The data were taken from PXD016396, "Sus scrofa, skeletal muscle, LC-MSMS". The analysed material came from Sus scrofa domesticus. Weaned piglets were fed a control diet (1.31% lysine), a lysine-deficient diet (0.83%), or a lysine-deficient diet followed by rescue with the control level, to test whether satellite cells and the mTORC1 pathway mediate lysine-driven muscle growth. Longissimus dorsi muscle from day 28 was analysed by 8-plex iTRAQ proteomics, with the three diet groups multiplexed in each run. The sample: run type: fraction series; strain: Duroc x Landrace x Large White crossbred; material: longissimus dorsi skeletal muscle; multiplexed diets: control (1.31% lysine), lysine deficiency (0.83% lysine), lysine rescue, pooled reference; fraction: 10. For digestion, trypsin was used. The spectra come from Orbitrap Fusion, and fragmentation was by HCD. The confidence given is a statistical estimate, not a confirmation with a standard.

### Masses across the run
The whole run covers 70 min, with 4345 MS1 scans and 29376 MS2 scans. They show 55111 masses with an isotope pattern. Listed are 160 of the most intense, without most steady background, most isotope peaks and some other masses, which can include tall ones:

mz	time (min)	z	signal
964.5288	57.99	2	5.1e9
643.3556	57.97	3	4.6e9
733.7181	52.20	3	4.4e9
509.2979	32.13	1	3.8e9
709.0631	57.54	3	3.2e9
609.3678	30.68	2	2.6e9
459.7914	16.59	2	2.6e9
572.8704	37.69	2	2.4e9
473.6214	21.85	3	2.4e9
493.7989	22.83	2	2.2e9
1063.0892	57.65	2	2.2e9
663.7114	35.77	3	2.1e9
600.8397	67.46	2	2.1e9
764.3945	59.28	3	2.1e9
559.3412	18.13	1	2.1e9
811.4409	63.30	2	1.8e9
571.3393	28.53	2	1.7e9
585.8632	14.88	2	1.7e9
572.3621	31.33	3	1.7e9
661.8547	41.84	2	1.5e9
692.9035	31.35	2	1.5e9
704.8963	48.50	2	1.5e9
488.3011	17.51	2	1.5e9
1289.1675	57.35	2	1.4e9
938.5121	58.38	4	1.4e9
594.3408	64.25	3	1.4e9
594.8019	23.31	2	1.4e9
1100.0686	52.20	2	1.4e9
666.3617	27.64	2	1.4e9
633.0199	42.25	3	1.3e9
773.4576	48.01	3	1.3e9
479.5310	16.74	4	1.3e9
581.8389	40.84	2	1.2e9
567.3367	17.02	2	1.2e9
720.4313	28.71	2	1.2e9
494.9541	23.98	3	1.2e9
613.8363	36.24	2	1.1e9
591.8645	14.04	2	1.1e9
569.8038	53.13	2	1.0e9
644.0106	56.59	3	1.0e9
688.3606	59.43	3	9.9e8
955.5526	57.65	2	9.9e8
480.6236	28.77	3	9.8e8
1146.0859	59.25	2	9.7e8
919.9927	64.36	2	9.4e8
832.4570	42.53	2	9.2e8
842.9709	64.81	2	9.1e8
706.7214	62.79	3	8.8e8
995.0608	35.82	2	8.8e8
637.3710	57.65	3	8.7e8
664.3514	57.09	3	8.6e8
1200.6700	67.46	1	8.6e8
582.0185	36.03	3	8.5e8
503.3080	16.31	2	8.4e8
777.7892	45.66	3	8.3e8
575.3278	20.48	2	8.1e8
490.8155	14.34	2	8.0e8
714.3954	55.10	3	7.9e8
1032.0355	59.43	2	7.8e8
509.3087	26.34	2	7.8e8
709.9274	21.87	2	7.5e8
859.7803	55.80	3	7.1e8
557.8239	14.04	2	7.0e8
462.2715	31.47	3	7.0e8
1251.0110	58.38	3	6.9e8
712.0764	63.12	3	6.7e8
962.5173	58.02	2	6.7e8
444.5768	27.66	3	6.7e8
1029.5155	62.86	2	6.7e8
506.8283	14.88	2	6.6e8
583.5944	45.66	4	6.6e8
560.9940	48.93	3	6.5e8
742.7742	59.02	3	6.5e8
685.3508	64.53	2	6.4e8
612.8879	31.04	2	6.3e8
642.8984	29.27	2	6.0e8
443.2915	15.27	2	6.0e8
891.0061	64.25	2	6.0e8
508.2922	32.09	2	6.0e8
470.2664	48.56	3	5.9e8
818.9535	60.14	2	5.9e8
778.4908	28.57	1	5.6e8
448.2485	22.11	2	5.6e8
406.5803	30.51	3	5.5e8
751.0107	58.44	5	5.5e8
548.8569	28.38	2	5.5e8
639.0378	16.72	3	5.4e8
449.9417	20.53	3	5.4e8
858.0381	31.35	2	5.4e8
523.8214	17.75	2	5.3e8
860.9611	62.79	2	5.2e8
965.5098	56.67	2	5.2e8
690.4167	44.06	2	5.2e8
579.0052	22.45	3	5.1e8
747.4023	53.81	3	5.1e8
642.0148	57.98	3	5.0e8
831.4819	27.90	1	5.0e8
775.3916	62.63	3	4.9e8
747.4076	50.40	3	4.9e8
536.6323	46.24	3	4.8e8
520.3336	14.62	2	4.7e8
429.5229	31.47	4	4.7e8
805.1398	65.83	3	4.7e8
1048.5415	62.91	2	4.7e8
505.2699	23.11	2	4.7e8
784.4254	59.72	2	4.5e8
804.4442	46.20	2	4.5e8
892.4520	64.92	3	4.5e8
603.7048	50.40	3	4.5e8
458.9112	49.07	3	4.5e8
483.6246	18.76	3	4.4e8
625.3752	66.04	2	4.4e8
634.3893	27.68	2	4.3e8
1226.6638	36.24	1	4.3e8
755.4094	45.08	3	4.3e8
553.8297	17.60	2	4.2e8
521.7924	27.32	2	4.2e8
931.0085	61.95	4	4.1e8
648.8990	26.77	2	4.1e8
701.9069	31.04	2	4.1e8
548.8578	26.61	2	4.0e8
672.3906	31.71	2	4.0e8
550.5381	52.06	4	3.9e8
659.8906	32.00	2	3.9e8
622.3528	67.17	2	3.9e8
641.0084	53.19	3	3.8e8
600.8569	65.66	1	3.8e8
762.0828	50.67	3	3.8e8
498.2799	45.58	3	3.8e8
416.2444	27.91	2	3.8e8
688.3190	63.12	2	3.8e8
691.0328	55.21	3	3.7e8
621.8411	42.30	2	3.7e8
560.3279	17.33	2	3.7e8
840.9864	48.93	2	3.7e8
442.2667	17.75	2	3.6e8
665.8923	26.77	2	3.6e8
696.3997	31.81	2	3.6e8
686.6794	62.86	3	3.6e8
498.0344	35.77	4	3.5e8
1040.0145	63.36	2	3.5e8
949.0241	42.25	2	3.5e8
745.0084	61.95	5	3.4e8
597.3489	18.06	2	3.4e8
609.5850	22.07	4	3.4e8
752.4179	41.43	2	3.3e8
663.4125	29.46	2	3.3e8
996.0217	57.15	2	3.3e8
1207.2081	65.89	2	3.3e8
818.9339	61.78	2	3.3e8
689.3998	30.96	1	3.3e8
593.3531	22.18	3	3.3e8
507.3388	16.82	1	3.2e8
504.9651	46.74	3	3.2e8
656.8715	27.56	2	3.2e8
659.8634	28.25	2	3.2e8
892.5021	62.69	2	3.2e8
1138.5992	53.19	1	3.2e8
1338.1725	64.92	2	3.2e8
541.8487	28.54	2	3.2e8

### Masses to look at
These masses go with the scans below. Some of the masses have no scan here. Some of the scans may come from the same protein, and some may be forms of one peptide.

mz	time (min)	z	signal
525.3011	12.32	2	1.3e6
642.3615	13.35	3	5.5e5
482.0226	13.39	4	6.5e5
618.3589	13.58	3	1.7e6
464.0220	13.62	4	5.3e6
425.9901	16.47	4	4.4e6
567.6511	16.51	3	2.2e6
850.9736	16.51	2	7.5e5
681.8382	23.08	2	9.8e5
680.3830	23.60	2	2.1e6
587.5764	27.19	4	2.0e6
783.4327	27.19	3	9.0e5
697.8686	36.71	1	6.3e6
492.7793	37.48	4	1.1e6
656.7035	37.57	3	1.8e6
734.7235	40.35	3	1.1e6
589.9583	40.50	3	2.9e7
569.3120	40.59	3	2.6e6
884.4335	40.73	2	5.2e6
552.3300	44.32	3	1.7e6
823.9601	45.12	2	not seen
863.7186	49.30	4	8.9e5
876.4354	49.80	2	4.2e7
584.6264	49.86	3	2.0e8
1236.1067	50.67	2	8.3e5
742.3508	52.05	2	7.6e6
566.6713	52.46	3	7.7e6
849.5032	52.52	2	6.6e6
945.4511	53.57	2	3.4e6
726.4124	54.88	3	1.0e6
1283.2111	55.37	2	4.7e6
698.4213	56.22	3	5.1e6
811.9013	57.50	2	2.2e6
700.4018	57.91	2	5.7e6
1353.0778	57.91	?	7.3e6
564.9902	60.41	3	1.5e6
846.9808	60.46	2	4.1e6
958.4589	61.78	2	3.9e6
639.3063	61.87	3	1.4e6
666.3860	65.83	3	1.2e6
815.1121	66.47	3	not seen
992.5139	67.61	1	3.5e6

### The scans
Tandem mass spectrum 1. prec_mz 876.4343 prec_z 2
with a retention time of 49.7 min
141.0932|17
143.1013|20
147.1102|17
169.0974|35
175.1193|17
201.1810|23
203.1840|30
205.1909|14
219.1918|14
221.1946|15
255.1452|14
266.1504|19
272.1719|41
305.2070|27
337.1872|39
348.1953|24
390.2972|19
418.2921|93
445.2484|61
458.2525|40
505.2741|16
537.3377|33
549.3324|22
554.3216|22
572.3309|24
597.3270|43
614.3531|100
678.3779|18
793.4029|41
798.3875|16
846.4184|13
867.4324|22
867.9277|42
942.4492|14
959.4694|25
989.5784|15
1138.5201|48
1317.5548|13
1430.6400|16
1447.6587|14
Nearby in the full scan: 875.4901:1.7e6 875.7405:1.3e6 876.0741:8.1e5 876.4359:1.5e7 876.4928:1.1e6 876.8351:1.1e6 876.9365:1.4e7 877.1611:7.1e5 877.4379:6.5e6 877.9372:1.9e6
Proposed peptide: [+304.2054]-LMEDTEDWRPR 0.99
From: PDZ and LIM domain 5 (PDLIM5, A0A4X1UEM1)
Fragment ions: 175.12 y1; 255.15 y2-17; 272.17 y2; 390.30 a1; 418.29 b1; 549.33 b2; 597.33 y4-17; 614.35 y4; 678.38 b3; 793.40 b4; 867.43 precursor-18^2; 867.93 precursor-17^2; 942.45 y7-17; 959.47 y7; 1138.52 b7; 1317.55 y10-17

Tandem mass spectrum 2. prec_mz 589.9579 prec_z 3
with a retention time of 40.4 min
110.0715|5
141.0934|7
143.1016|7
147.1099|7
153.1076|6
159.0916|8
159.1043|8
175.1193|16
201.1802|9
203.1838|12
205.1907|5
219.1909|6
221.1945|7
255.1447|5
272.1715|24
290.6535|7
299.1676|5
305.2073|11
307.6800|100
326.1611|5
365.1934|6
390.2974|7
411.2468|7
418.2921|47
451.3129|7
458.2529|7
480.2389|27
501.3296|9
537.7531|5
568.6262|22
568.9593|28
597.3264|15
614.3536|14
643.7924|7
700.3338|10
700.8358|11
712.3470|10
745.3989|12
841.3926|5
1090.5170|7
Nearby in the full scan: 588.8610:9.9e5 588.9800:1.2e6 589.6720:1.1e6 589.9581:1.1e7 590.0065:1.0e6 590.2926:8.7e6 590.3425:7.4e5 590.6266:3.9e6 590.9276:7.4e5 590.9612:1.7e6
Relative to scan 1, the neutral mass is about 16.00 Da heavier. The peaks in common include scan 1's y1, y2 and y4.
Proposed peptide: [+304.2054]-LM[+15.9949]EDTEDWRPR 0.99
From: PDZ and LIM domain 5 (PDLIM5, A0A4X1UEM1)
Fragment ions: 159.09 immonium W; 175.12 y1; 255.14 y2-17; 272.17 y2; 299.17 y4-17^2; 307.68 y4^2; 365.19 y5^2; 411.25 y3-17; 480.24 y7^2; 537.75 y8^2; 568.63 precursor-64^3; 568.96 precursor-64^3 iso1; 597.33 y4-17; 614.35 y4; 712.35 y5-17; 745.40 b4-64; 841.39 y6-17; 1090.52 b7-64

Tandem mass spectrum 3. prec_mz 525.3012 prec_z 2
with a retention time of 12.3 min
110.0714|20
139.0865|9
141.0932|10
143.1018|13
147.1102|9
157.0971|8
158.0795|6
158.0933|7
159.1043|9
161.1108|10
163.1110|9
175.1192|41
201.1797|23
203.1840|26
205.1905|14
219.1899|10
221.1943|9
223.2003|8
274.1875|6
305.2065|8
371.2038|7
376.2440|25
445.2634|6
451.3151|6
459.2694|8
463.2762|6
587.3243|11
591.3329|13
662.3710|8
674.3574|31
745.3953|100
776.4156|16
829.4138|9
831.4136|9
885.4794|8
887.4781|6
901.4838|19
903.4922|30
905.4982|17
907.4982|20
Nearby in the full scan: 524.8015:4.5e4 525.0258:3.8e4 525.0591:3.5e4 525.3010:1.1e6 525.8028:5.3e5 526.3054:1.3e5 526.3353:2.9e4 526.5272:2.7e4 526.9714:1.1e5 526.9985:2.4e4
Proposed peptide: [+304.2054]-ASQANVR 0.99
From: PDZ and LIM domain 5 (PDLIM5, A0A4X1UEM1)
Fragment ions: 158.09 y1-17; 175.12 y1; 274.19 y2; 371.20 y3-17; 376.24 b1; 445.26 b2-18; 459.27 y4; 463.28 b2; 587.32 y5; 591.33 b3; 662.37 b4; 674.36 y6; 776.42 b5

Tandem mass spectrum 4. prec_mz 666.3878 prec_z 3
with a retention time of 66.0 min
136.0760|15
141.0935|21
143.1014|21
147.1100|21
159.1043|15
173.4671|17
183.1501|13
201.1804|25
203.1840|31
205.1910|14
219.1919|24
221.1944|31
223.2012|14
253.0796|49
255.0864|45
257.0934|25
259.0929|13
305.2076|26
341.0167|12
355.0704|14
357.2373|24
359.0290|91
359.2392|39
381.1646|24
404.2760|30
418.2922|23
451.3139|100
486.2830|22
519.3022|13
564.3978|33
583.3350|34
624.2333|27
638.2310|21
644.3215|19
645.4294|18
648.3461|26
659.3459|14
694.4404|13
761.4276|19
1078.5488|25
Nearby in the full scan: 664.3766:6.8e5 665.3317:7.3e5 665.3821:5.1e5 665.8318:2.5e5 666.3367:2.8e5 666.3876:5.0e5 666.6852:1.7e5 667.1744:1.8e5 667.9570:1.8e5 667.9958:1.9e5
Proposed peptide: [+304.2054]-VDELTTDLEILK[+304.2054] 0.99
From: Dynactin subunit 1 (DCTN1, A0A287B8J2)
Fragment ions: 305.21 tag ion; 404.28 b1; 451.31 y1; 519.30 b2; 564.40 y2; 648.35 b3; 761.43 b4; 1078.55 b7

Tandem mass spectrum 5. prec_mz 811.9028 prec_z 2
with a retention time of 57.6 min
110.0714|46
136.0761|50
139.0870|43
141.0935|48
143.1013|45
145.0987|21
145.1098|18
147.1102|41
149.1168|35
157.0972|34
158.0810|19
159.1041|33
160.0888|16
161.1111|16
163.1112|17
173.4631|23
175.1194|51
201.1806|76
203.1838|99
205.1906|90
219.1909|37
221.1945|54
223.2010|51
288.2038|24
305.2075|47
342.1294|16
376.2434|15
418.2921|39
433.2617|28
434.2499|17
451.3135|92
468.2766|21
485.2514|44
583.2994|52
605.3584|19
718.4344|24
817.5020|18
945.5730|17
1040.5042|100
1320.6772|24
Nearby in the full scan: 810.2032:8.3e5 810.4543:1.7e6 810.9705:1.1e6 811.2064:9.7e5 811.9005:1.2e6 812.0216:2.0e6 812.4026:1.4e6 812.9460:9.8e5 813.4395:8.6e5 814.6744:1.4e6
Proposed peptide: [+304.2054]-YDPTIEDFYR 0.90
From: Ras-related protein Rap-2a (RAP2A, Q06AU2)
Fragment ions: 136.08 immonium Y; 175.12 y1; 468.28 b1; 485.25 y3; 583.30 b2; 1040.50 y8

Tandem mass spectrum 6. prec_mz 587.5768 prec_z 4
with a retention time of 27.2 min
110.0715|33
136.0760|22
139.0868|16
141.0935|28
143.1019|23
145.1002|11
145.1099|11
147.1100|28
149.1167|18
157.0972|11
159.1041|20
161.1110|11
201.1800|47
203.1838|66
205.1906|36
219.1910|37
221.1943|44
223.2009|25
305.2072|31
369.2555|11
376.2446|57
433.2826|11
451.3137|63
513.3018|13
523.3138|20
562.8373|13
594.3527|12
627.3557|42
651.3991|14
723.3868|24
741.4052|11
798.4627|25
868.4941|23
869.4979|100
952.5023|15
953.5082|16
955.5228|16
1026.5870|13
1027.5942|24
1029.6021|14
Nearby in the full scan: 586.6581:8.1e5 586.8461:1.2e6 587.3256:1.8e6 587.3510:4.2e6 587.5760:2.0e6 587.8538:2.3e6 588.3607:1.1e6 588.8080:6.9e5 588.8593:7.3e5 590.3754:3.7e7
Proposed peptide: [+304.2054]-K[+304.2054]QC[+57.0215]VEHYNEVK[+304.2054] as its M+1 isotope 0.85; alternatively [+304.2054]-K[+304.2054]QC[+57.0215]VEHYN[+0.9840]EVK[+304.2054] 0.15
Either deamidation, or the instrument picked a heavier isotope.
From: NADH dehydrogenase [ubiquinone] 1 alpha subcomplex subunit 10, mitochondrial (NDUFA10, A0A8D2BUJ8)
Fragment ions under the best match: 110.07 immonium H; 136.08 immonium Y; 305.21 tag ion; 369.26 b1^2; 433.28 b2^2; 451.31 y1; 513.30 b3^2; 562.84 b4^2; 627.36 b5^2

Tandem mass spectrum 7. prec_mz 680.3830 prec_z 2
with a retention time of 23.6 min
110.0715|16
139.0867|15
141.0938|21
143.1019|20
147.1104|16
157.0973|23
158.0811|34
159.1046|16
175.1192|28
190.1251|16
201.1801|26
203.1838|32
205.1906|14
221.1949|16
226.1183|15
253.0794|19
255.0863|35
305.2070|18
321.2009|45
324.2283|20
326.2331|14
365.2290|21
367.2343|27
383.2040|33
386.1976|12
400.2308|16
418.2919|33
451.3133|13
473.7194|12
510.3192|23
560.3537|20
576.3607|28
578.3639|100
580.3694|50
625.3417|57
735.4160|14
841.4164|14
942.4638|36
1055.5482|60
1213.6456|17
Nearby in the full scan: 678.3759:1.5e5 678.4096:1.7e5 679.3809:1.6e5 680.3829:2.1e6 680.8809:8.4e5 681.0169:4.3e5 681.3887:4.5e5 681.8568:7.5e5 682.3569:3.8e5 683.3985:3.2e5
Proposed peptide: [+304.2054]-LTSEPQPQR 0.99
From: Ras-related protein Rab-14 (RAB14, Q52NJ6)
Fragment ions: 175.12 y1; 383.20 y3-17; 400.23 y3; 625.34 y5; 735.42 b4; 841.42 y7; 942.46 y8

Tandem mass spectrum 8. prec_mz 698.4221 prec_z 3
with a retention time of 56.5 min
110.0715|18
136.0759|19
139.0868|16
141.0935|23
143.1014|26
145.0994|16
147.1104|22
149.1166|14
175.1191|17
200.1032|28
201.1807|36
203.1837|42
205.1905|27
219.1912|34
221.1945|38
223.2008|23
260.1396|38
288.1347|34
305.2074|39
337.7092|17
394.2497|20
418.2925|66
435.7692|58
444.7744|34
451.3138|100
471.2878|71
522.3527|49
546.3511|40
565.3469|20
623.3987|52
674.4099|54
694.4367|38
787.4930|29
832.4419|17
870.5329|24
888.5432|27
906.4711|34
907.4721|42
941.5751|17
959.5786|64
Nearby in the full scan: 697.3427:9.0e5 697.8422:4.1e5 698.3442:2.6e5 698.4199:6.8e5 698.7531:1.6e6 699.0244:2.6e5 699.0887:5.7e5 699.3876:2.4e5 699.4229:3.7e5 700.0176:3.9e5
Proposed peptide: [+304.2054]-IQQLTALGAAQATAK[+304.2054] 0.99
From: Prefoldin subunit 5 (PFDN5, A0A4X1WBA6)
Fragment ions: 200.10 int AQ; 418.29 b1; 451.31 y1; 522.35 y2; 546.35 b2; 623.40 y3; 674.41 b3; 694.44 y4; 787.49 b4; 870.53 b5-18; 888.54 b5; 941.58 b6-18; 959.58 b6

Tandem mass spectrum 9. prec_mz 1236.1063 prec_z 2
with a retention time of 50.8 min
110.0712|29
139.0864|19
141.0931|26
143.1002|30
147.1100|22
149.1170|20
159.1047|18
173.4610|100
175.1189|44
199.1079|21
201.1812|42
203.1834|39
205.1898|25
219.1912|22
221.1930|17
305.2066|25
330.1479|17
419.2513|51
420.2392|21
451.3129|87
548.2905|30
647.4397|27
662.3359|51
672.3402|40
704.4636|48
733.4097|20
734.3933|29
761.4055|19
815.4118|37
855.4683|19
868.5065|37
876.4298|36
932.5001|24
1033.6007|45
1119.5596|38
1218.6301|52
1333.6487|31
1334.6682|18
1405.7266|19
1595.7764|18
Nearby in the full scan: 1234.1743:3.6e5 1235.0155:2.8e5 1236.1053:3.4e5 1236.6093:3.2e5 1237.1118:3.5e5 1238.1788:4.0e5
Proposed peptide: [+304.2054]-NENVDYVDVGGAYVGPTQNR 0.99
From: Amine oxidase [flavin-containing] A (MAOA, Q6Q2J0)
Fragment ions: 175.12 y1; 419.25 b1; 548.29 b2; 662.34 b3; 672.34 y6; 733.41 a4; 761.41 b4; 876.43 b5; 1119.56 y11; 1218.63 y12; 1333.65 y13; 1334.67 b9-18; 1595.78 y15

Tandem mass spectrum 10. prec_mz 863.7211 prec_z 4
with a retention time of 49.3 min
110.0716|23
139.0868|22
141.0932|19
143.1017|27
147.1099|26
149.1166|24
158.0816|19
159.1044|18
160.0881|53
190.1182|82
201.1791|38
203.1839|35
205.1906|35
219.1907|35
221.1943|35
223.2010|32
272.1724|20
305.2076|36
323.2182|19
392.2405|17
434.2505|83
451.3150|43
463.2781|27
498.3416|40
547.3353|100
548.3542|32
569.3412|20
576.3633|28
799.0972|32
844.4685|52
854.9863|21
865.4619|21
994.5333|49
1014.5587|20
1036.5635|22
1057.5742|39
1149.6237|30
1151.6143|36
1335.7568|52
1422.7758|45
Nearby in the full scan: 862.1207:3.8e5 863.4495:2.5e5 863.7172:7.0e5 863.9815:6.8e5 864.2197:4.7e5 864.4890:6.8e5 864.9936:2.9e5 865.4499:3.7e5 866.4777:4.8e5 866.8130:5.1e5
Proposed peptide: [+304.2054]-EIPAEVGGPPEGGSTTLK[+304.2054]EPEQAPLSPR 0.90
From: Taxilin beta (TXLNB, A0A8D1CRE1)
Fragment ions: 272.17 y2; 434.25 b1; 547.34 b2; 569.34 y5; 799.10 y20^3; 844.47 b5; 994.53 y9; 1036.56 y17^2; 1057.57 b8; 1149.62 y19^2

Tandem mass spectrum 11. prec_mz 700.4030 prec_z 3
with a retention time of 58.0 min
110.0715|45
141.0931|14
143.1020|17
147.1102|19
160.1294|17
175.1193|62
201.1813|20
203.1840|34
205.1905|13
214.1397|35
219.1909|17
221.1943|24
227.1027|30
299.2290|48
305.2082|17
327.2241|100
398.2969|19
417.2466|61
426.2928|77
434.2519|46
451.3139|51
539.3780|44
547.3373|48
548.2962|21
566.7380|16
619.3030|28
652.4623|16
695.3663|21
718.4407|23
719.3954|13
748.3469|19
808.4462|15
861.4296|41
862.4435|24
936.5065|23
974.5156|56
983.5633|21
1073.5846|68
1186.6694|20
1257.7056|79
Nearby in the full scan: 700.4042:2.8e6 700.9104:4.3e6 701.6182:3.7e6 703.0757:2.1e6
Proposed peptide: [+304.2054]-QDFIQHFSQIVK[+304.2054] as its M+1 isotope 0.70
From: Farnesyl pyrophosphate synthase (A0A481DNJ7), if the peptide is right
Fragment ions: 110.07 immonium H; 451.31 y1; 548.30 b2; 695.37 b3; 808.45 b4; 936.51 b5

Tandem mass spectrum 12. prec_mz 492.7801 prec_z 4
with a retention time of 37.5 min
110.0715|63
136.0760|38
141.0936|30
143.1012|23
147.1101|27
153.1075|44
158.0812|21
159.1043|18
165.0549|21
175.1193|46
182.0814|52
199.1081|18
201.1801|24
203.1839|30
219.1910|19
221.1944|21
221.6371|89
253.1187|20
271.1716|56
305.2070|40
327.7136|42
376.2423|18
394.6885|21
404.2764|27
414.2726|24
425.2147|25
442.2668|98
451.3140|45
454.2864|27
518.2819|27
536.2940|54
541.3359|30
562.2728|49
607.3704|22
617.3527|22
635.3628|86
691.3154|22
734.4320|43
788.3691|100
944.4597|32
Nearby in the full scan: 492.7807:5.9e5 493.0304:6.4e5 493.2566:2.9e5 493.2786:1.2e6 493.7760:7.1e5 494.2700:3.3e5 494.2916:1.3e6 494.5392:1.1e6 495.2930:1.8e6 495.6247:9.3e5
Proposed peptide: [+304.2054]-HVLLGTVGVPEHSYR 0.99
From: Thy-1 membrane glycoprotein (THY1, A0A287B2P9)
Fragment ions: 110.07 immonium H; 136.08 immonium Y; 175.12 y1; 221.64 b1^2; 271.17 b2^2; 327.71 b3^2; 394.69 y6^2; 414.27 a1; 425.21 y3; 442.27 b1; 454.29 b6-18^2; 541.34 b2; 562.27 y4; 691.32 y5; 788.37 y6; 944.46 y8

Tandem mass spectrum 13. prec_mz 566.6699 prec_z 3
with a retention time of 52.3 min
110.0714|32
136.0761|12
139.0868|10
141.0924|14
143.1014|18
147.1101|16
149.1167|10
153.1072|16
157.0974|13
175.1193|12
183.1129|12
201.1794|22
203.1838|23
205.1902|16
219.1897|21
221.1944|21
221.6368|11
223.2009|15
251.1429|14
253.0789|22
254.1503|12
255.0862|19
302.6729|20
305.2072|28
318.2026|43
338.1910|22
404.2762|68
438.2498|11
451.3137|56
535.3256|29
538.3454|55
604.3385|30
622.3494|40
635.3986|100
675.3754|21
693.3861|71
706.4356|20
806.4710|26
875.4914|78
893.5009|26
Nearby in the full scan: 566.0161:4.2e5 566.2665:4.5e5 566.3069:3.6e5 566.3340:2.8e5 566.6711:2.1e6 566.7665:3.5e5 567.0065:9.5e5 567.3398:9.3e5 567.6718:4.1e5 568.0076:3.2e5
Proposed peptide: [+304.2054]-VMSALSVAPSK[+304.2054] 0.99
From: MICOS complex subunit MIC13 (MICOS13, A1XQR7)
Fragment ions: 318.20 y3^2; 404.28 b1; 451.31 y1; 538.35 y2; 604.34 b3-18; 622.35 b3; 635.40 y3; 675.38 b4-18; 693.39 b4; 706.44 y4; 806.47 b5; 875.49 b6-18; 893.50 b6

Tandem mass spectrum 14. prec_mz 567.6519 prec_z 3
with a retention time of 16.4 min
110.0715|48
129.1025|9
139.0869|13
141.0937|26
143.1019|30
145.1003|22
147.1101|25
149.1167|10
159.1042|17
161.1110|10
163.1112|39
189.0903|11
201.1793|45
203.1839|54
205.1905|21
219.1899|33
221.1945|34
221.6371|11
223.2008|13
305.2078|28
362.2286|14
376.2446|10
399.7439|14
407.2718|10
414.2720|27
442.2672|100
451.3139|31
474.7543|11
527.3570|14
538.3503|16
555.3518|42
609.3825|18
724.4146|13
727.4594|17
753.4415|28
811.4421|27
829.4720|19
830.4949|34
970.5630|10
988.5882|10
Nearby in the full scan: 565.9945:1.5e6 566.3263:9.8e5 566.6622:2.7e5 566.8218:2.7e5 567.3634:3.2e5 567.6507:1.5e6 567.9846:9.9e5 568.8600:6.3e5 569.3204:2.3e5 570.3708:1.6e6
Proposed peptide: [+304.2054]-HIPTHSDASK[+304.2054] 0.99
From: PDZ and LIM domain 5 (PDLIM5, A0A4X1UEM1)
Fragment ions: 110.07 immonium H; 221.64 b1^2; 305.21 tag ion; 414.27 a1; 442.27 b1; 451.31 y1; 474.75 y6^2; 527.36 a2; 538.35 y2; 555.35 b2; 609.38 y3; 724.41 y4; 753.44 b4; 811.44 y5

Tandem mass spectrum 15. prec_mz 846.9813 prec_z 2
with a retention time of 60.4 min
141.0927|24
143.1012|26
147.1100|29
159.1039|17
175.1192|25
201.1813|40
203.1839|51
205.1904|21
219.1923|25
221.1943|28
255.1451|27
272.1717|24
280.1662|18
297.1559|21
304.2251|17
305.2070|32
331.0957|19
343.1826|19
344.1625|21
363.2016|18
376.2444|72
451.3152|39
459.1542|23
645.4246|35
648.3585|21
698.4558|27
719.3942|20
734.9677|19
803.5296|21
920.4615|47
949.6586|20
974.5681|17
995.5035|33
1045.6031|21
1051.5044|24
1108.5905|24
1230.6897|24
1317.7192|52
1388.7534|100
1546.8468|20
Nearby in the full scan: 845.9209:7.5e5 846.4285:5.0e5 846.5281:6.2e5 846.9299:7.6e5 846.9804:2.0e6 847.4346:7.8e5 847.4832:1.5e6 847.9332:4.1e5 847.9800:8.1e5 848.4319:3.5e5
Proposed peptide: [+304.2054]-ASGQAFELILSPR 0.99
From: Stathmin (STMN1, Q6DUB7)
Fragment ions: 175.12 y1; 255.15 y2-17; 272.17 y2; 376.24 b1; 648.36 b4; 698.46 y6; 719.39 b5; 974.57 y8; 995.50 b7; 1045.60 y9; 1108.59 b8; 1230.69 y11; 1317.72 y12

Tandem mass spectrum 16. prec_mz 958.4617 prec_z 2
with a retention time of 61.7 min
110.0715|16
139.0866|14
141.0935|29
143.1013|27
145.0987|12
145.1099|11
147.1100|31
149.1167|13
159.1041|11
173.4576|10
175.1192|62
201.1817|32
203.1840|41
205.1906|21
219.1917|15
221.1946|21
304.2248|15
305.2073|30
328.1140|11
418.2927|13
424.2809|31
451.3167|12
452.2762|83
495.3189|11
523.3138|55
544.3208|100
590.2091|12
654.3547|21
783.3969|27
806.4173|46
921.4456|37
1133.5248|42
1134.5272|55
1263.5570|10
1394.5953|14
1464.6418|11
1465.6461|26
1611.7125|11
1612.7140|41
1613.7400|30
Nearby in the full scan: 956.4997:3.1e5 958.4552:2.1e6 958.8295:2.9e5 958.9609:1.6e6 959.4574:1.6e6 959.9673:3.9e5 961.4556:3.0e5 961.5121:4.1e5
Proposed peptide: [+304.2054]-FAMEPDDFDANALR 0.99
From: Protein disulfide-isomerase (A0A8D0U721)
Fragment ions: 175.12 y1; 328.11 int PDD; 424.28 a1; 452.28 b1; 495.32 a2; 523.31 b2; 544.32 y5; 590.21 int PDDFD; 654.35 b3; 783.40 b4; 806.42 y7; 921.45 y8; 1133.52 y10; 1134.53 y10 iso1; 1464.64 y13; 1611.71 b12-17

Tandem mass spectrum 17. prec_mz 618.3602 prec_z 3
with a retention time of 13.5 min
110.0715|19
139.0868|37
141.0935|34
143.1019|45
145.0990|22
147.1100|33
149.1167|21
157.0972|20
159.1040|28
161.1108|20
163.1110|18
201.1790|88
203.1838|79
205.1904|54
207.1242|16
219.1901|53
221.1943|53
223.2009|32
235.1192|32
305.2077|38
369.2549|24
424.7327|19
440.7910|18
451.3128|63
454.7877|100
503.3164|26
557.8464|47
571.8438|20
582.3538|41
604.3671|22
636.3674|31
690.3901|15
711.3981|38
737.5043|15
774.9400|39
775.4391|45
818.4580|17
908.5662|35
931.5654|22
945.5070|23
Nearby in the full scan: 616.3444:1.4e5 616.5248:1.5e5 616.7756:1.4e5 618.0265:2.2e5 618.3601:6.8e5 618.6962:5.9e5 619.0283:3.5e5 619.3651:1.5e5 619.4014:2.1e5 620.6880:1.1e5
Proposed peptide: [+304.2054]-K[+304.2054]GNPHEMK[+304.2054] 0.99
From: NADH dehydrogenase [ubiquinone] 1 alpha subcomplex subunit 10, mitochondrial (NDUFA10, A0A8D2BUJ8)
Fragment ions: 110.07 immonium H; 305.21 tag ion; 369.25 b1^2; 424.73 y4^2; 451.31 y1; 454.79 b3^2; 503.32 b4^2; 571.84 b5^2; 582.35 y2; 636.37 b6^2; 711.40 y3; 737.50 b1; 908.57 b3; 945.51 y5

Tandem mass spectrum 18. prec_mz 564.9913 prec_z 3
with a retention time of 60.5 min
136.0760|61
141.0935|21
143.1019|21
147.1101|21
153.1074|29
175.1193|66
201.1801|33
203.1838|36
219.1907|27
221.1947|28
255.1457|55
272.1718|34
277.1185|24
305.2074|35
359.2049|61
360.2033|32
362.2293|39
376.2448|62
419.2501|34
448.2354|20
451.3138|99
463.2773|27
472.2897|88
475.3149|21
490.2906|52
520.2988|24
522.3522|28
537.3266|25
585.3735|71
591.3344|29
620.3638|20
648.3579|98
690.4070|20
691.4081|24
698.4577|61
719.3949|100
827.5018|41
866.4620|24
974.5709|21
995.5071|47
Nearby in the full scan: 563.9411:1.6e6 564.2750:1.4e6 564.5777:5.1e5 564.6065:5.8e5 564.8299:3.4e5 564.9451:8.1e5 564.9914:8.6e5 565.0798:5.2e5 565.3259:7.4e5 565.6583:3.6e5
Same neutral mass as scan 15, at another charge and at about the same time. The peaks in common include that scan's b1, b4, b5, b7, y1, y2, y6 and y8.
Proposed peptide: [+304.2054]-ASGQAFELILSPR 0.99
From: Stathmin (STMN1, Q6DUB7)
Fragment ions: 175.12 y1; 255.15 y2-17; 272.17 y2; 277.12 int FE; 359.20 y3; 376.24 b1; 463.28 b2; 472.29 y4; 520.30 b3; 585.37 y5; 620.36 a4; 648.36 b4; 691.41 a5; 698.46 y6; 719.39 b5; 827.50 y7; 866.46 b6; 974.57 y8; 995.51 b7

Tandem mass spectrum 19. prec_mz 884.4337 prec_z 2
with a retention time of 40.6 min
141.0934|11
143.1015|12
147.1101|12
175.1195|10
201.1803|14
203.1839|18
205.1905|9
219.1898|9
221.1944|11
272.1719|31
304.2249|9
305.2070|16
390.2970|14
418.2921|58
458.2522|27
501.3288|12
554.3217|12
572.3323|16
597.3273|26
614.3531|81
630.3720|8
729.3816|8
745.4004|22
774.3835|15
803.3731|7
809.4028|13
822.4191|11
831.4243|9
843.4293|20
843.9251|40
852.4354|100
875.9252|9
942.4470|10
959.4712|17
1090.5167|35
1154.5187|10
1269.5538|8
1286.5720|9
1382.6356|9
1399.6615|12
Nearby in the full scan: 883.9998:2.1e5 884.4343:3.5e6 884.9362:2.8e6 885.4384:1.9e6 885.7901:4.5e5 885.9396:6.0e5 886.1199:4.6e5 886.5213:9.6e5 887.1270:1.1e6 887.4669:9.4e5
Same neutral mass as scan 2, at another charge and at about the same time. Shared peaks include scan 2's y1, y2 and y4.
Proposed peptide: [+304.2054]-LM[+15.9949]EDTEDWRPR 0.99
From: PDZ and LIM domain 5 (PDLIM5, A0A4X1UEM1)
Fragment ions: 175.12 y1; 272.17 y2; 597.33 y4-17; 614.35 y4; 729.38 y5; 745.40 b4-64; 809.40 b4; 852.44 precursor-64^2; 875.93 precursor-17^2; 942.45 y7-17; 959.47 y7; 1090.52 b7-64; 1154.52 b7; 1286.57 y10-64

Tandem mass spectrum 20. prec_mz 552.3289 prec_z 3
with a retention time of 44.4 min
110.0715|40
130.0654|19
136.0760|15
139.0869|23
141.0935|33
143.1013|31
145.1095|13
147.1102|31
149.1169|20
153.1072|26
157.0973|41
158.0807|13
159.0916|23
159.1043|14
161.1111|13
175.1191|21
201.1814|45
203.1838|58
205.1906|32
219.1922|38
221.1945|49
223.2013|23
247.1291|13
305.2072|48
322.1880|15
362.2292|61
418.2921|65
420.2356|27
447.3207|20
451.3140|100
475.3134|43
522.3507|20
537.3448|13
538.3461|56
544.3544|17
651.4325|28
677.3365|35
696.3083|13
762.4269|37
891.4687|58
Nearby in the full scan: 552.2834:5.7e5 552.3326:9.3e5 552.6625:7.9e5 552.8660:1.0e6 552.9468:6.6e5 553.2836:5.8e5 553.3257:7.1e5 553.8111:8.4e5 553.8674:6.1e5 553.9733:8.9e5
Proposed peptide: no confident match

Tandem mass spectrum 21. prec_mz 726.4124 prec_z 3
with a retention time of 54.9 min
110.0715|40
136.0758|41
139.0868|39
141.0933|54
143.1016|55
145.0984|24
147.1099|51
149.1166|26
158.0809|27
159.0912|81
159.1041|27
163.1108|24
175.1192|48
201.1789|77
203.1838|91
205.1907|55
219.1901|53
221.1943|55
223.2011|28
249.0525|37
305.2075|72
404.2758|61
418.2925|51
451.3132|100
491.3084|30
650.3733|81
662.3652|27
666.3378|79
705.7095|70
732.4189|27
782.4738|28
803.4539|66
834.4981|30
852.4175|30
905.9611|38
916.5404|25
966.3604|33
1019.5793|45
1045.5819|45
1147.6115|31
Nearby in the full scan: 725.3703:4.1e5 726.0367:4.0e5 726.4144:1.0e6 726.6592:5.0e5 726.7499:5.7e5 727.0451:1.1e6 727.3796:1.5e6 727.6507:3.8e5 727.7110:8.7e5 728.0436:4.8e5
Proposed peptide: [+304.2054]-VSPSGALEIGQALPIHAGR 0.99
From: Hemicentin-2 (HMCN2, F1S0Y1)
Fragment ions: 110.07 immonium H; 175.12 y1; 404.28 b1; 491.31 b2; 650.37 y6; 732.42 b5; 803.45 b6; 834.50 y8; 916.54 b7; 1019.58 y10; 1045.58 b8

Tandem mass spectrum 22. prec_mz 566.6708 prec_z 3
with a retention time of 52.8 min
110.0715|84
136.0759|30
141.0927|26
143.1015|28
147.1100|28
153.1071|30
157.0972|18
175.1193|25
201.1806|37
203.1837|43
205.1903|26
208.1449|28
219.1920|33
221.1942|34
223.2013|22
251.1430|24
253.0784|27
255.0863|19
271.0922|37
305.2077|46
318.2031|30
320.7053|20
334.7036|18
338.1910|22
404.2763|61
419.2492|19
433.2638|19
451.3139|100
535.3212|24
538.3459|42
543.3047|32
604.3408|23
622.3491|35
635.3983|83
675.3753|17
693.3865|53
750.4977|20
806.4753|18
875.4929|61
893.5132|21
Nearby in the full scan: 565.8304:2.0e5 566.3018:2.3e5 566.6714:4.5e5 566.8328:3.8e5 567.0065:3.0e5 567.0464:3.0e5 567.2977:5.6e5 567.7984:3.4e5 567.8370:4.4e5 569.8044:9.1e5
Same precursor as scan 13. Recurring here: that scan's b1, b3, b4, b5, y1, y2, y3 and y3^2.
Proposed peptide: [+304.2054]-VMSALSVAPSK[+304.2054] 0.99
From: MICOS complex subunit MIC13 (MICOS13, A1XQR7)
Fragment ions: 318.20 y3^2; 404.28 b1; 451.31 y1; 535.32 b2; 538.35 y2; 604.34 b3-18; 622.35 b3; 635.40 y3; 675.38 b4-18; 693.39 b4; 806.48 b5; 875.49 b6-18

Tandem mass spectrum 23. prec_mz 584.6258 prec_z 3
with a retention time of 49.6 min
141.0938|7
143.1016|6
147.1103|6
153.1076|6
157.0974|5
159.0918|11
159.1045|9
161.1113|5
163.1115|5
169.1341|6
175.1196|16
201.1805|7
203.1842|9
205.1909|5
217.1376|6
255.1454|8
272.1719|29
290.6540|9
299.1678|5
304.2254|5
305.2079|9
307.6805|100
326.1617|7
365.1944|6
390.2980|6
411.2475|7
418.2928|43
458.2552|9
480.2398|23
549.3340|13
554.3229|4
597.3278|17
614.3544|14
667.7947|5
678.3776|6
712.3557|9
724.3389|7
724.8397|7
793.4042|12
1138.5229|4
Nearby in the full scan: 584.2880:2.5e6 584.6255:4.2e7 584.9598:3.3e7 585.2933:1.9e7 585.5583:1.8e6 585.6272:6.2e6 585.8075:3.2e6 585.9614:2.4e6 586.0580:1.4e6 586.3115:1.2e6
The same neutral mass as scan 1, at another charge and at about the same time. The peaks in common include scan 1's b1, b2, b3, b4, b7, y1, y2 and y4.
Proposed peptide: [+304.2054]-LMEDTEDWRPR 0.99
From: PDZ and LIM domain 5 (PDLIM5, A0A4X1UEM1)
Fragment ions: 159.09 immonium W; 175.12 y1; 255.15 y2-17; 272.17 y2; 299.17 y4-17^2; 307.68 y4^2; 365.19 y5^2; 390.30 a1; 411.25 y3-17; 418.29 b1; 480.24 y7^2; 549.33 b2; 597.33 y4-17; 614.35 y4; 667.79 y10^2; 678.38 b3; 712.36 y5-17; 793.40 b4; 1138.52 b7

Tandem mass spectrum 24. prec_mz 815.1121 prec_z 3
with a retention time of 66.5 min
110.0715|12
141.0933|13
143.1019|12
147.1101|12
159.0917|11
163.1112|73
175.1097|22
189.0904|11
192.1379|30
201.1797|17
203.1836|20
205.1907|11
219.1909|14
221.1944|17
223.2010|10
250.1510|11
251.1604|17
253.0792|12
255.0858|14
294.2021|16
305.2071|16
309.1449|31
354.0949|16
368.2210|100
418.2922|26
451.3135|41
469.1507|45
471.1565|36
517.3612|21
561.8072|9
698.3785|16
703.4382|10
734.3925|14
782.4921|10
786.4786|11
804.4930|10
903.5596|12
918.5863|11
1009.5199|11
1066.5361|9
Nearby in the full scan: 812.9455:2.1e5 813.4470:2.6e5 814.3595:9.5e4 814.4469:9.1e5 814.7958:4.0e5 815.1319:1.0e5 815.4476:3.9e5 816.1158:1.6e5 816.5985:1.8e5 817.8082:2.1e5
Proposed peptide: [+304.2054]-ATEQFQLAVEALEQEK[+304.2054] as its M+1 isotope 0.55
From: Nestin (NES, I3LNY6), if the peptide is right
Fragment ions: 451.31 y1; 734.39 b4; 1009.52 b6

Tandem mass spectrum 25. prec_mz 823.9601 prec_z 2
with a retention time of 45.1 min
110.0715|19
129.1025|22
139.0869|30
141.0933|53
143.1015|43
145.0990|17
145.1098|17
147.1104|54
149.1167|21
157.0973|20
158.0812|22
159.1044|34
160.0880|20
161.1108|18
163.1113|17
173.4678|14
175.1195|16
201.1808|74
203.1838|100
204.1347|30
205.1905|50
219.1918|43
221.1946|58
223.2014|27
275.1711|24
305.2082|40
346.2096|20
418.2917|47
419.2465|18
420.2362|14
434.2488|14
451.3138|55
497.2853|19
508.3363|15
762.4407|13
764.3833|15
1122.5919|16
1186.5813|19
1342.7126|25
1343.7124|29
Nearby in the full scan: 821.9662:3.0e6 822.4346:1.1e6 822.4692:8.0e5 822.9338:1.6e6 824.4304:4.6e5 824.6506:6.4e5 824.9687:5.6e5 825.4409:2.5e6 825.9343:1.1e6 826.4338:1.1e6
Proposed peptide: [+304.2054]-TNLEEFASK[+304.2054] 0.65; alternatively [+304.2054]-PVEESENLRLR as its M+1 isotope 0.05
Different peptides fit this precursor.
From: Vacuolar-sorting protein SNF8 (SNF8, A0A8D1ICH2), if the peptide is right
Fragment ions under the best match: 434.25 y5-18^2; 451.31 y1; 762.44 b4

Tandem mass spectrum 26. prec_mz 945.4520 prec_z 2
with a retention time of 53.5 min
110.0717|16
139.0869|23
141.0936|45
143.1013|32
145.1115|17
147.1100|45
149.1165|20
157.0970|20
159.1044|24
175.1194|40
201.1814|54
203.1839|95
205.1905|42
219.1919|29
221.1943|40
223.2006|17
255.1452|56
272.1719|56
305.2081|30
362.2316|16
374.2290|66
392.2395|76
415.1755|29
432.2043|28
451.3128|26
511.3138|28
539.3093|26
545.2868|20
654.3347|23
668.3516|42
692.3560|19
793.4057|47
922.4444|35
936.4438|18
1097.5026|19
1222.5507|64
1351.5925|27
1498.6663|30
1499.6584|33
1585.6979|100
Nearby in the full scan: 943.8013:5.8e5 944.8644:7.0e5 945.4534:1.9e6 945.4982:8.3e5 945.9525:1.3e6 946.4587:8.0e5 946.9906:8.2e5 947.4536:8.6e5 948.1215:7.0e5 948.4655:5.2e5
Proposed peptide: [+304.2054]-SFEGNEETFLC[+57.0215]PR 0.99
From: Nestin (NES, I3LNY6)
Fragment ions: 175.12 y1; 255.15 y2-17; 272.17 y2; 392.24 b1; 415.18 y3-17; 432.20 y3; 511.31 a2; 539.31 b2; 545.29 y4; 668.35 b3; 692.36 y5; 793.41 y6; 922.44 y7; 936.44 precursor-18^2; 1097.50 b7; 1222.55 y10; 1351.59 y11; 1498.67 y12; 1499.66 y12 iso1

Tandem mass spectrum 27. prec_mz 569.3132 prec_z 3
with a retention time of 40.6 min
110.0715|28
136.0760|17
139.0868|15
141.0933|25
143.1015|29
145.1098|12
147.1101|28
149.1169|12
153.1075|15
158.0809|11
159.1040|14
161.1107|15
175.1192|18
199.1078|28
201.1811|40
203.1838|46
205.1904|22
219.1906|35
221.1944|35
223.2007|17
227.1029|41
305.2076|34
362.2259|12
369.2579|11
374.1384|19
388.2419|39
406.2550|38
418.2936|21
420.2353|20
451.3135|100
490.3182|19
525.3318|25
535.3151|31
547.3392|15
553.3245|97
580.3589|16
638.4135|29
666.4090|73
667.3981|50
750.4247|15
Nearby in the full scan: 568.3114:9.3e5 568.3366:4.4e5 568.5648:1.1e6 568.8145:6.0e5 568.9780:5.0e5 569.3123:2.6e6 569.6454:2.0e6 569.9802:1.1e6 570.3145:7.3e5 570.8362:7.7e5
Proposed peptide: [+304.2054]-TFLPEM[+15.9949]SEK[+304.2054] 0.99
From: NADH dehydrogenase [ubiquinone] 1 alpha subcomplex subunit 10, mitochondrial (NDUFA10, A0A8D2BUJ8)
Fragment ions: 374.14 int PEM[+15.9949]; 406.26 b1; 451.31 y1; 525.33 a2; 535.32 b2-18; 553.32 b2; 580.36 y2; 638.41 a3; 666.41 b3; 667.40 y3; 750.42 y4-64

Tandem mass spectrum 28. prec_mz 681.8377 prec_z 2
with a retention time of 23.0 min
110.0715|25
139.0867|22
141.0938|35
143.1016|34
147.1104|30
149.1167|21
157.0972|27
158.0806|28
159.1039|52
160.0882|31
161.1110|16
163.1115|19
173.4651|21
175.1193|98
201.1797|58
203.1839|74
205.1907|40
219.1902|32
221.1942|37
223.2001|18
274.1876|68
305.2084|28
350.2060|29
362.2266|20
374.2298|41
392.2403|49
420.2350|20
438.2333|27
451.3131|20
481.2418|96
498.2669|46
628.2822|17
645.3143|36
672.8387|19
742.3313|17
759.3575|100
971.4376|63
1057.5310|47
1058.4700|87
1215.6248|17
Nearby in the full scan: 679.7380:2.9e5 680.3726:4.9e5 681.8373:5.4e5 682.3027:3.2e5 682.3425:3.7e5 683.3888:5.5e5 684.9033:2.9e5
Proposed peptide: [+304.2054]-SPDNPMNQR 0.99
From: Coiled-coil domain containing 124 (CCDC124, A0A4X1UC85)
Fragment ions: 175.12 y1; 628.28 y5-17; 645.31 y5; 672.84 precursor-18^2; 742.33 y6-17; 759.36 y6; 971.44 y8

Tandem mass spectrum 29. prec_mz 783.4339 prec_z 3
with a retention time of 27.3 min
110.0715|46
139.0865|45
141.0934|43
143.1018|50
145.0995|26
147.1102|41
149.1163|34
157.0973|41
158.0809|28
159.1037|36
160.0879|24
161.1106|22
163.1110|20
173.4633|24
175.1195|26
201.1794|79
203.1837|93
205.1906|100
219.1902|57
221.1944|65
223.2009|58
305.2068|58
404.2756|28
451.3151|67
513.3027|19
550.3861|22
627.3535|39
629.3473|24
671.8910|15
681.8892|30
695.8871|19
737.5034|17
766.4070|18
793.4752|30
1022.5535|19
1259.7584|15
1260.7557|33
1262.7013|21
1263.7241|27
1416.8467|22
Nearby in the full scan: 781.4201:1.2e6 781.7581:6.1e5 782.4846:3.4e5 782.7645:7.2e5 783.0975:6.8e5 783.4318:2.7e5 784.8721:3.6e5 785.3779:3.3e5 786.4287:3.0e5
Proposed peptide: [+304.2054]-K[+304.2054]QC[+57.0215]VEHYNEVK[+304.2054] as its M+2 isotope 0.98
From: NADH dehydrogenase [ubiquinone] 1 alpha subcomplex subunit 10, mitochondrial (NDUFA10, A0A8D2BUJ8)
Fragment ions: 110.07 immonium H; 451.32 y1; 513.30 b3^2; 550.39 y2; 627.35 b5^2; 695.89 b6^2; 737.50 b1; 793.48 y4

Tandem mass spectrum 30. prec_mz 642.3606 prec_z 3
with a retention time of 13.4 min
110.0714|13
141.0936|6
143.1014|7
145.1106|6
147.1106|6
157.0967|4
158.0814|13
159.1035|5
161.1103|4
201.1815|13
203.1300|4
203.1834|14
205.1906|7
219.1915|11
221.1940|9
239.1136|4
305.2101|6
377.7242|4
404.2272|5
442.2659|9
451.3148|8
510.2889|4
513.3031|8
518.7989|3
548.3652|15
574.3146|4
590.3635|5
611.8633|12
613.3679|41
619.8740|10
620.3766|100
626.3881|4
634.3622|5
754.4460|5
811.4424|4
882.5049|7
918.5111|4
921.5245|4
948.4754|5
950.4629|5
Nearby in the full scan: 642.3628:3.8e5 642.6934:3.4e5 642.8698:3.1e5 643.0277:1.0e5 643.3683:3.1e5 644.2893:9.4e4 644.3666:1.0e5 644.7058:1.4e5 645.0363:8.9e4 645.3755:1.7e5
Proposed peptide: [+304.2054]-HALQQHQETPK[+304.2054] 0.99
From: Nuclear FMR1 interacting protein 2 (A0A8D0Q9N2)
Fragment ions: 110.07 immonium H; 305.21 tag ion; 377.72 b4^2; 442.27 b1; 451.31 y1; 510.29 b6^2; 513.30 b2; 548.37 y2; 574.31 b7^2; 626.39 b3; 754.45 b4; 882.50 b5

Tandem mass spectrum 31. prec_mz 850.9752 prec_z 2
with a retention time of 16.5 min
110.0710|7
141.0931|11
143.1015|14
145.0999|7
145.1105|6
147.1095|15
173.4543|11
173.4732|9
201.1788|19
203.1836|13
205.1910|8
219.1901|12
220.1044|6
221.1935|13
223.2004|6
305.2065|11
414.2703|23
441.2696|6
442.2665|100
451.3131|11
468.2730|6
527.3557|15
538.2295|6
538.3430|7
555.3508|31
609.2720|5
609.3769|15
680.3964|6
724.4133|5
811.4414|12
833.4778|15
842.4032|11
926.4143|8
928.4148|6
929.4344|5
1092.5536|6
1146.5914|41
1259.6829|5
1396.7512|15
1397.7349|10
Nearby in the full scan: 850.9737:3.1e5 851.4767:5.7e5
The same neutral mass as scan 14, at another charge and at about the same time. Recurring here: scan 14's b1, b2, y1, y2, y3, y4 and y5.
Proposed peptide: [+304.2054]-HIPTHSDASK[+304.2054] 0.99
From: PDZ and LIM domain 5 (PDLIM5, A0A4X1UEM1)
Fragment ions: 110.07 immonium H; 305.21 tag ion; 414.27 a1; 442.27 b1; 451.31 y1; 527.36 a2; 538.34 y2; 555.35 b2; 609.38 y3; 724.41 y4; 811.44 y5; 1092.55 b7; 1146.59 y8; 1259.68 y9

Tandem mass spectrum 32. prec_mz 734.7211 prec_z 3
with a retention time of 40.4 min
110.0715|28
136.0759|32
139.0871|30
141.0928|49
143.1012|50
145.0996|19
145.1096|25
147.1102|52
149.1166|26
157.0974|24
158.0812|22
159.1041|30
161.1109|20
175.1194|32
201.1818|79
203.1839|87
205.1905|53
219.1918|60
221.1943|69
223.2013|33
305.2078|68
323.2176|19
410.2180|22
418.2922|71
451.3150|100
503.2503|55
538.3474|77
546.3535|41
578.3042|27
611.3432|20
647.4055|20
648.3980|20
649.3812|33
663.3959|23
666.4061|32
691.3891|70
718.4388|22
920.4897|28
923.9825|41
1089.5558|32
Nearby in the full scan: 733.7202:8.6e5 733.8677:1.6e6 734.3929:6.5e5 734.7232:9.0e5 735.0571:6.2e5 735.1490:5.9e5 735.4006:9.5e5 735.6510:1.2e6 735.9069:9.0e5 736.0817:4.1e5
Proposed peptide: [+304.2054]-DTGLPLSTTSNEAC[+57.0215]K[+304.2054] 0.90
From: Tetratricopeptide repeat protein 38 (TTC38, A0A8D1MX66)
Fragment ions: 451.32 y1; 578.30 b3; 611.34 y2; 663.40 a4; 691.39 b4

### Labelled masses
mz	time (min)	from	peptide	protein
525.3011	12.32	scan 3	[+304.2054]-ASQANVR	PDLIM5
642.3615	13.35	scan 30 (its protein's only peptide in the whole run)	[+304.2054]-HALQQHQETPK[+304.2054]	Nuclear FMR1 interacting protein 2 (A0A8D0Q9N2) (rests on one peptide)
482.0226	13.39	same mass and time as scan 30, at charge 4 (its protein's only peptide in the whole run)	[+304.2054]-HALQQHQETPK[+304.2054]	Nuclear FMR1 interacting protein 2 (A0A8D0Q9N2) (rests on one peptide)
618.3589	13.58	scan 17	[+304.2054]-K[+304.2054]GNPHEMK[+304.2054]	NDUFA10
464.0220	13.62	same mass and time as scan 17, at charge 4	[+304.2054]-K[+304.2054]GNPHEMK[+304.2054]	NDUFA10
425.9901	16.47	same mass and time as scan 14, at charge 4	[+304.2054]-HIPTHSDASK[+304.2054]	PDLIM5
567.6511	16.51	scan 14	[+304.2054]-HIPTHSDASK[+304.2054]	PDLIM5
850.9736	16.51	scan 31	[+304.2054]-HIPTHSDASK[+304.2054]	PDLIM5
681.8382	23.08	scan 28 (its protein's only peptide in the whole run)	[+304.2054]-SPDNPMNQR	CCDC124 (rests on one peptide)
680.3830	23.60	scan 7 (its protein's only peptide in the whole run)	[+304.2054]-LTSEPQPQR	RAB14 (rests on one peptide)
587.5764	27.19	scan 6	[+304.2054]-K[+304.2054]QC[+57.0215]VEHYNEVK[+304.2054] as its M+1 isotope	NDUFA10
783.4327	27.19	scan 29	[+304.2054]-K[+304.2054]QC[+57.0215]VEHYNEVK[+304.2054] as its M+2 isotope	NDUFA10
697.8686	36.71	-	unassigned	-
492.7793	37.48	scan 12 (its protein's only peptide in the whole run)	[+304.2054]-HVLLGTVGVPEHSYR	THY1 (rests on one peptide)
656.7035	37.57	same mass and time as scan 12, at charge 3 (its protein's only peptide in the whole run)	[+304.2054]-HVLLGTVGVPEHSYR	THY1 (rests on one peptide)
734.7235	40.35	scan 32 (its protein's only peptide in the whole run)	[+304.2054]-DTGLPLSTTSNEAC[+57.0215]K[+304.2054]	TTC38 (rests on one peptide)
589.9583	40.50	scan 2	[+304.2054]-LM[+15.9949]EDTEDWRPR	PDLIM5
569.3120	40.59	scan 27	[+304.2054]-TFLPEM[+15.9949]SEK[+304.2054]	NDUFA10
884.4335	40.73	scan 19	[+304.2054]-LM[+15.9949]EDTEDWRPR	PDLIM5
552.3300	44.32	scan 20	unassigned	-
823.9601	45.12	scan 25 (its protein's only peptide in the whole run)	[+304.2054]-TNLEEFASK[+304.2054] (uncertain)	SNF8, if the peptide is right (rests on one peptide)
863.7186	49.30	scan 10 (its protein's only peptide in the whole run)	[+304.2054]-EIPAEVGGPPEGGSTTLK[+304.2054]EPEQAPLSPR	TXLNB (rests on one peptide)
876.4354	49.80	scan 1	[+304.2054]-LMEDTEDWRPR	PDLIM5
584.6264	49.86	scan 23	[+304.2054]-LMEDTEDWRPR	PDLIM5
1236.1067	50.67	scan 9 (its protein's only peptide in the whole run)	[+304.2054]-NENVDYVDVGGAYVGPTQNR	MAOA (rests on one peptide)
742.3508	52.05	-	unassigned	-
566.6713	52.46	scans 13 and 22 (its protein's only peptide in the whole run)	[+304.2054]-VMSALSVAPSK[+304.2054]	MICOS13 (rests on one peptide)
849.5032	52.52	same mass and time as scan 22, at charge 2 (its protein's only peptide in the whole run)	[+304.2054]-VMSALSVAPSK[+304.2054]	MICOS13 (rests on one peptide)
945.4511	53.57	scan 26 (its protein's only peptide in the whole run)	[+304.2054]-SFEGNEETFLC[+57.0215]PR	NES (rests on one peptide)
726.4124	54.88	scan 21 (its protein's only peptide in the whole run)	[+304.2054]-VSPSGALEIGQALPIHAGR	HMCN2 (rests on one peptide)
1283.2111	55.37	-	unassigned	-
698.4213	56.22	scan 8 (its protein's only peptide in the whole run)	[+304.2054]-IQQLTALGAAQATAK[+304.2054]	PFDN5 (rests on one peptide)
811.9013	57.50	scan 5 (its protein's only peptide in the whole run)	[+304.2054]-YDPTIEDFYR	RAP2A (rests on one peptide)
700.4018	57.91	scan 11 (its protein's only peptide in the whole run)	[+304.2054]-QDFIQHFSQIVK[+304.2054] as its M+1 isotope (uncertain)	Farnesyl pyrophosphate synthase (A0A481DNJ7), if the peptide is right (rests on one peptide)
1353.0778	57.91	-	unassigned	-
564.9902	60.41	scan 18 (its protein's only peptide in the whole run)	[+304.2054]-ASGQAFELILSPR	STMN1 (rests on one peptide)
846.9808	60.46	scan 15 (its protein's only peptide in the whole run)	[+304.2054]-ASGQAFELILSPR	STMN1 (rests on one peptide)
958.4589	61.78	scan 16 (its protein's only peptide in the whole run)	[+304.2054]-FAMEPDDFDANALR	Protein disulfide-isomerase (A0A8D0U721) (rests on one peptide)
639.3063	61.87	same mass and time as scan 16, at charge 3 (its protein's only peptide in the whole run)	[+304.2054]-FAMEPDDFDANALR	Protein disulfide-isomerase (A0A8D0U721) (rests on one peptide)
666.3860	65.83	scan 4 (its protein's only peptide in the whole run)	[+304.2054]-VDELTTDLEILK[+304.2054]	DCTN1 (rests on one peptide)
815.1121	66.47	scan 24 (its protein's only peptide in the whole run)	[+304.2054]-ATEQFQLAVEALEQEK[+304.2054] as its M+1 isotope (uncertain)	NES, if the peptide is right (rests on one peptide)
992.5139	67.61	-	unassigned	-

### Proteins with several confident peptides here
- Scans 1, 2, 3, 14, 19, 23 and 31: 3 peptides of PDZ and LIM domain 5 (PDLIM5, A0A4X1UEM1). These scans cover residues 113-119, 228-237 and 240-250 of its 313 residues.
- Scans 6, 17, 27 and 29: 3 peptides of NADH dehydrogenase [ubiquinone] 1 alpha subcomplex subunit 10, mitochondrial (NDUFA10, A0A8D2BUJ8). These scans cover residues 183-193, 223-230 and 246-254 of its 522 residues.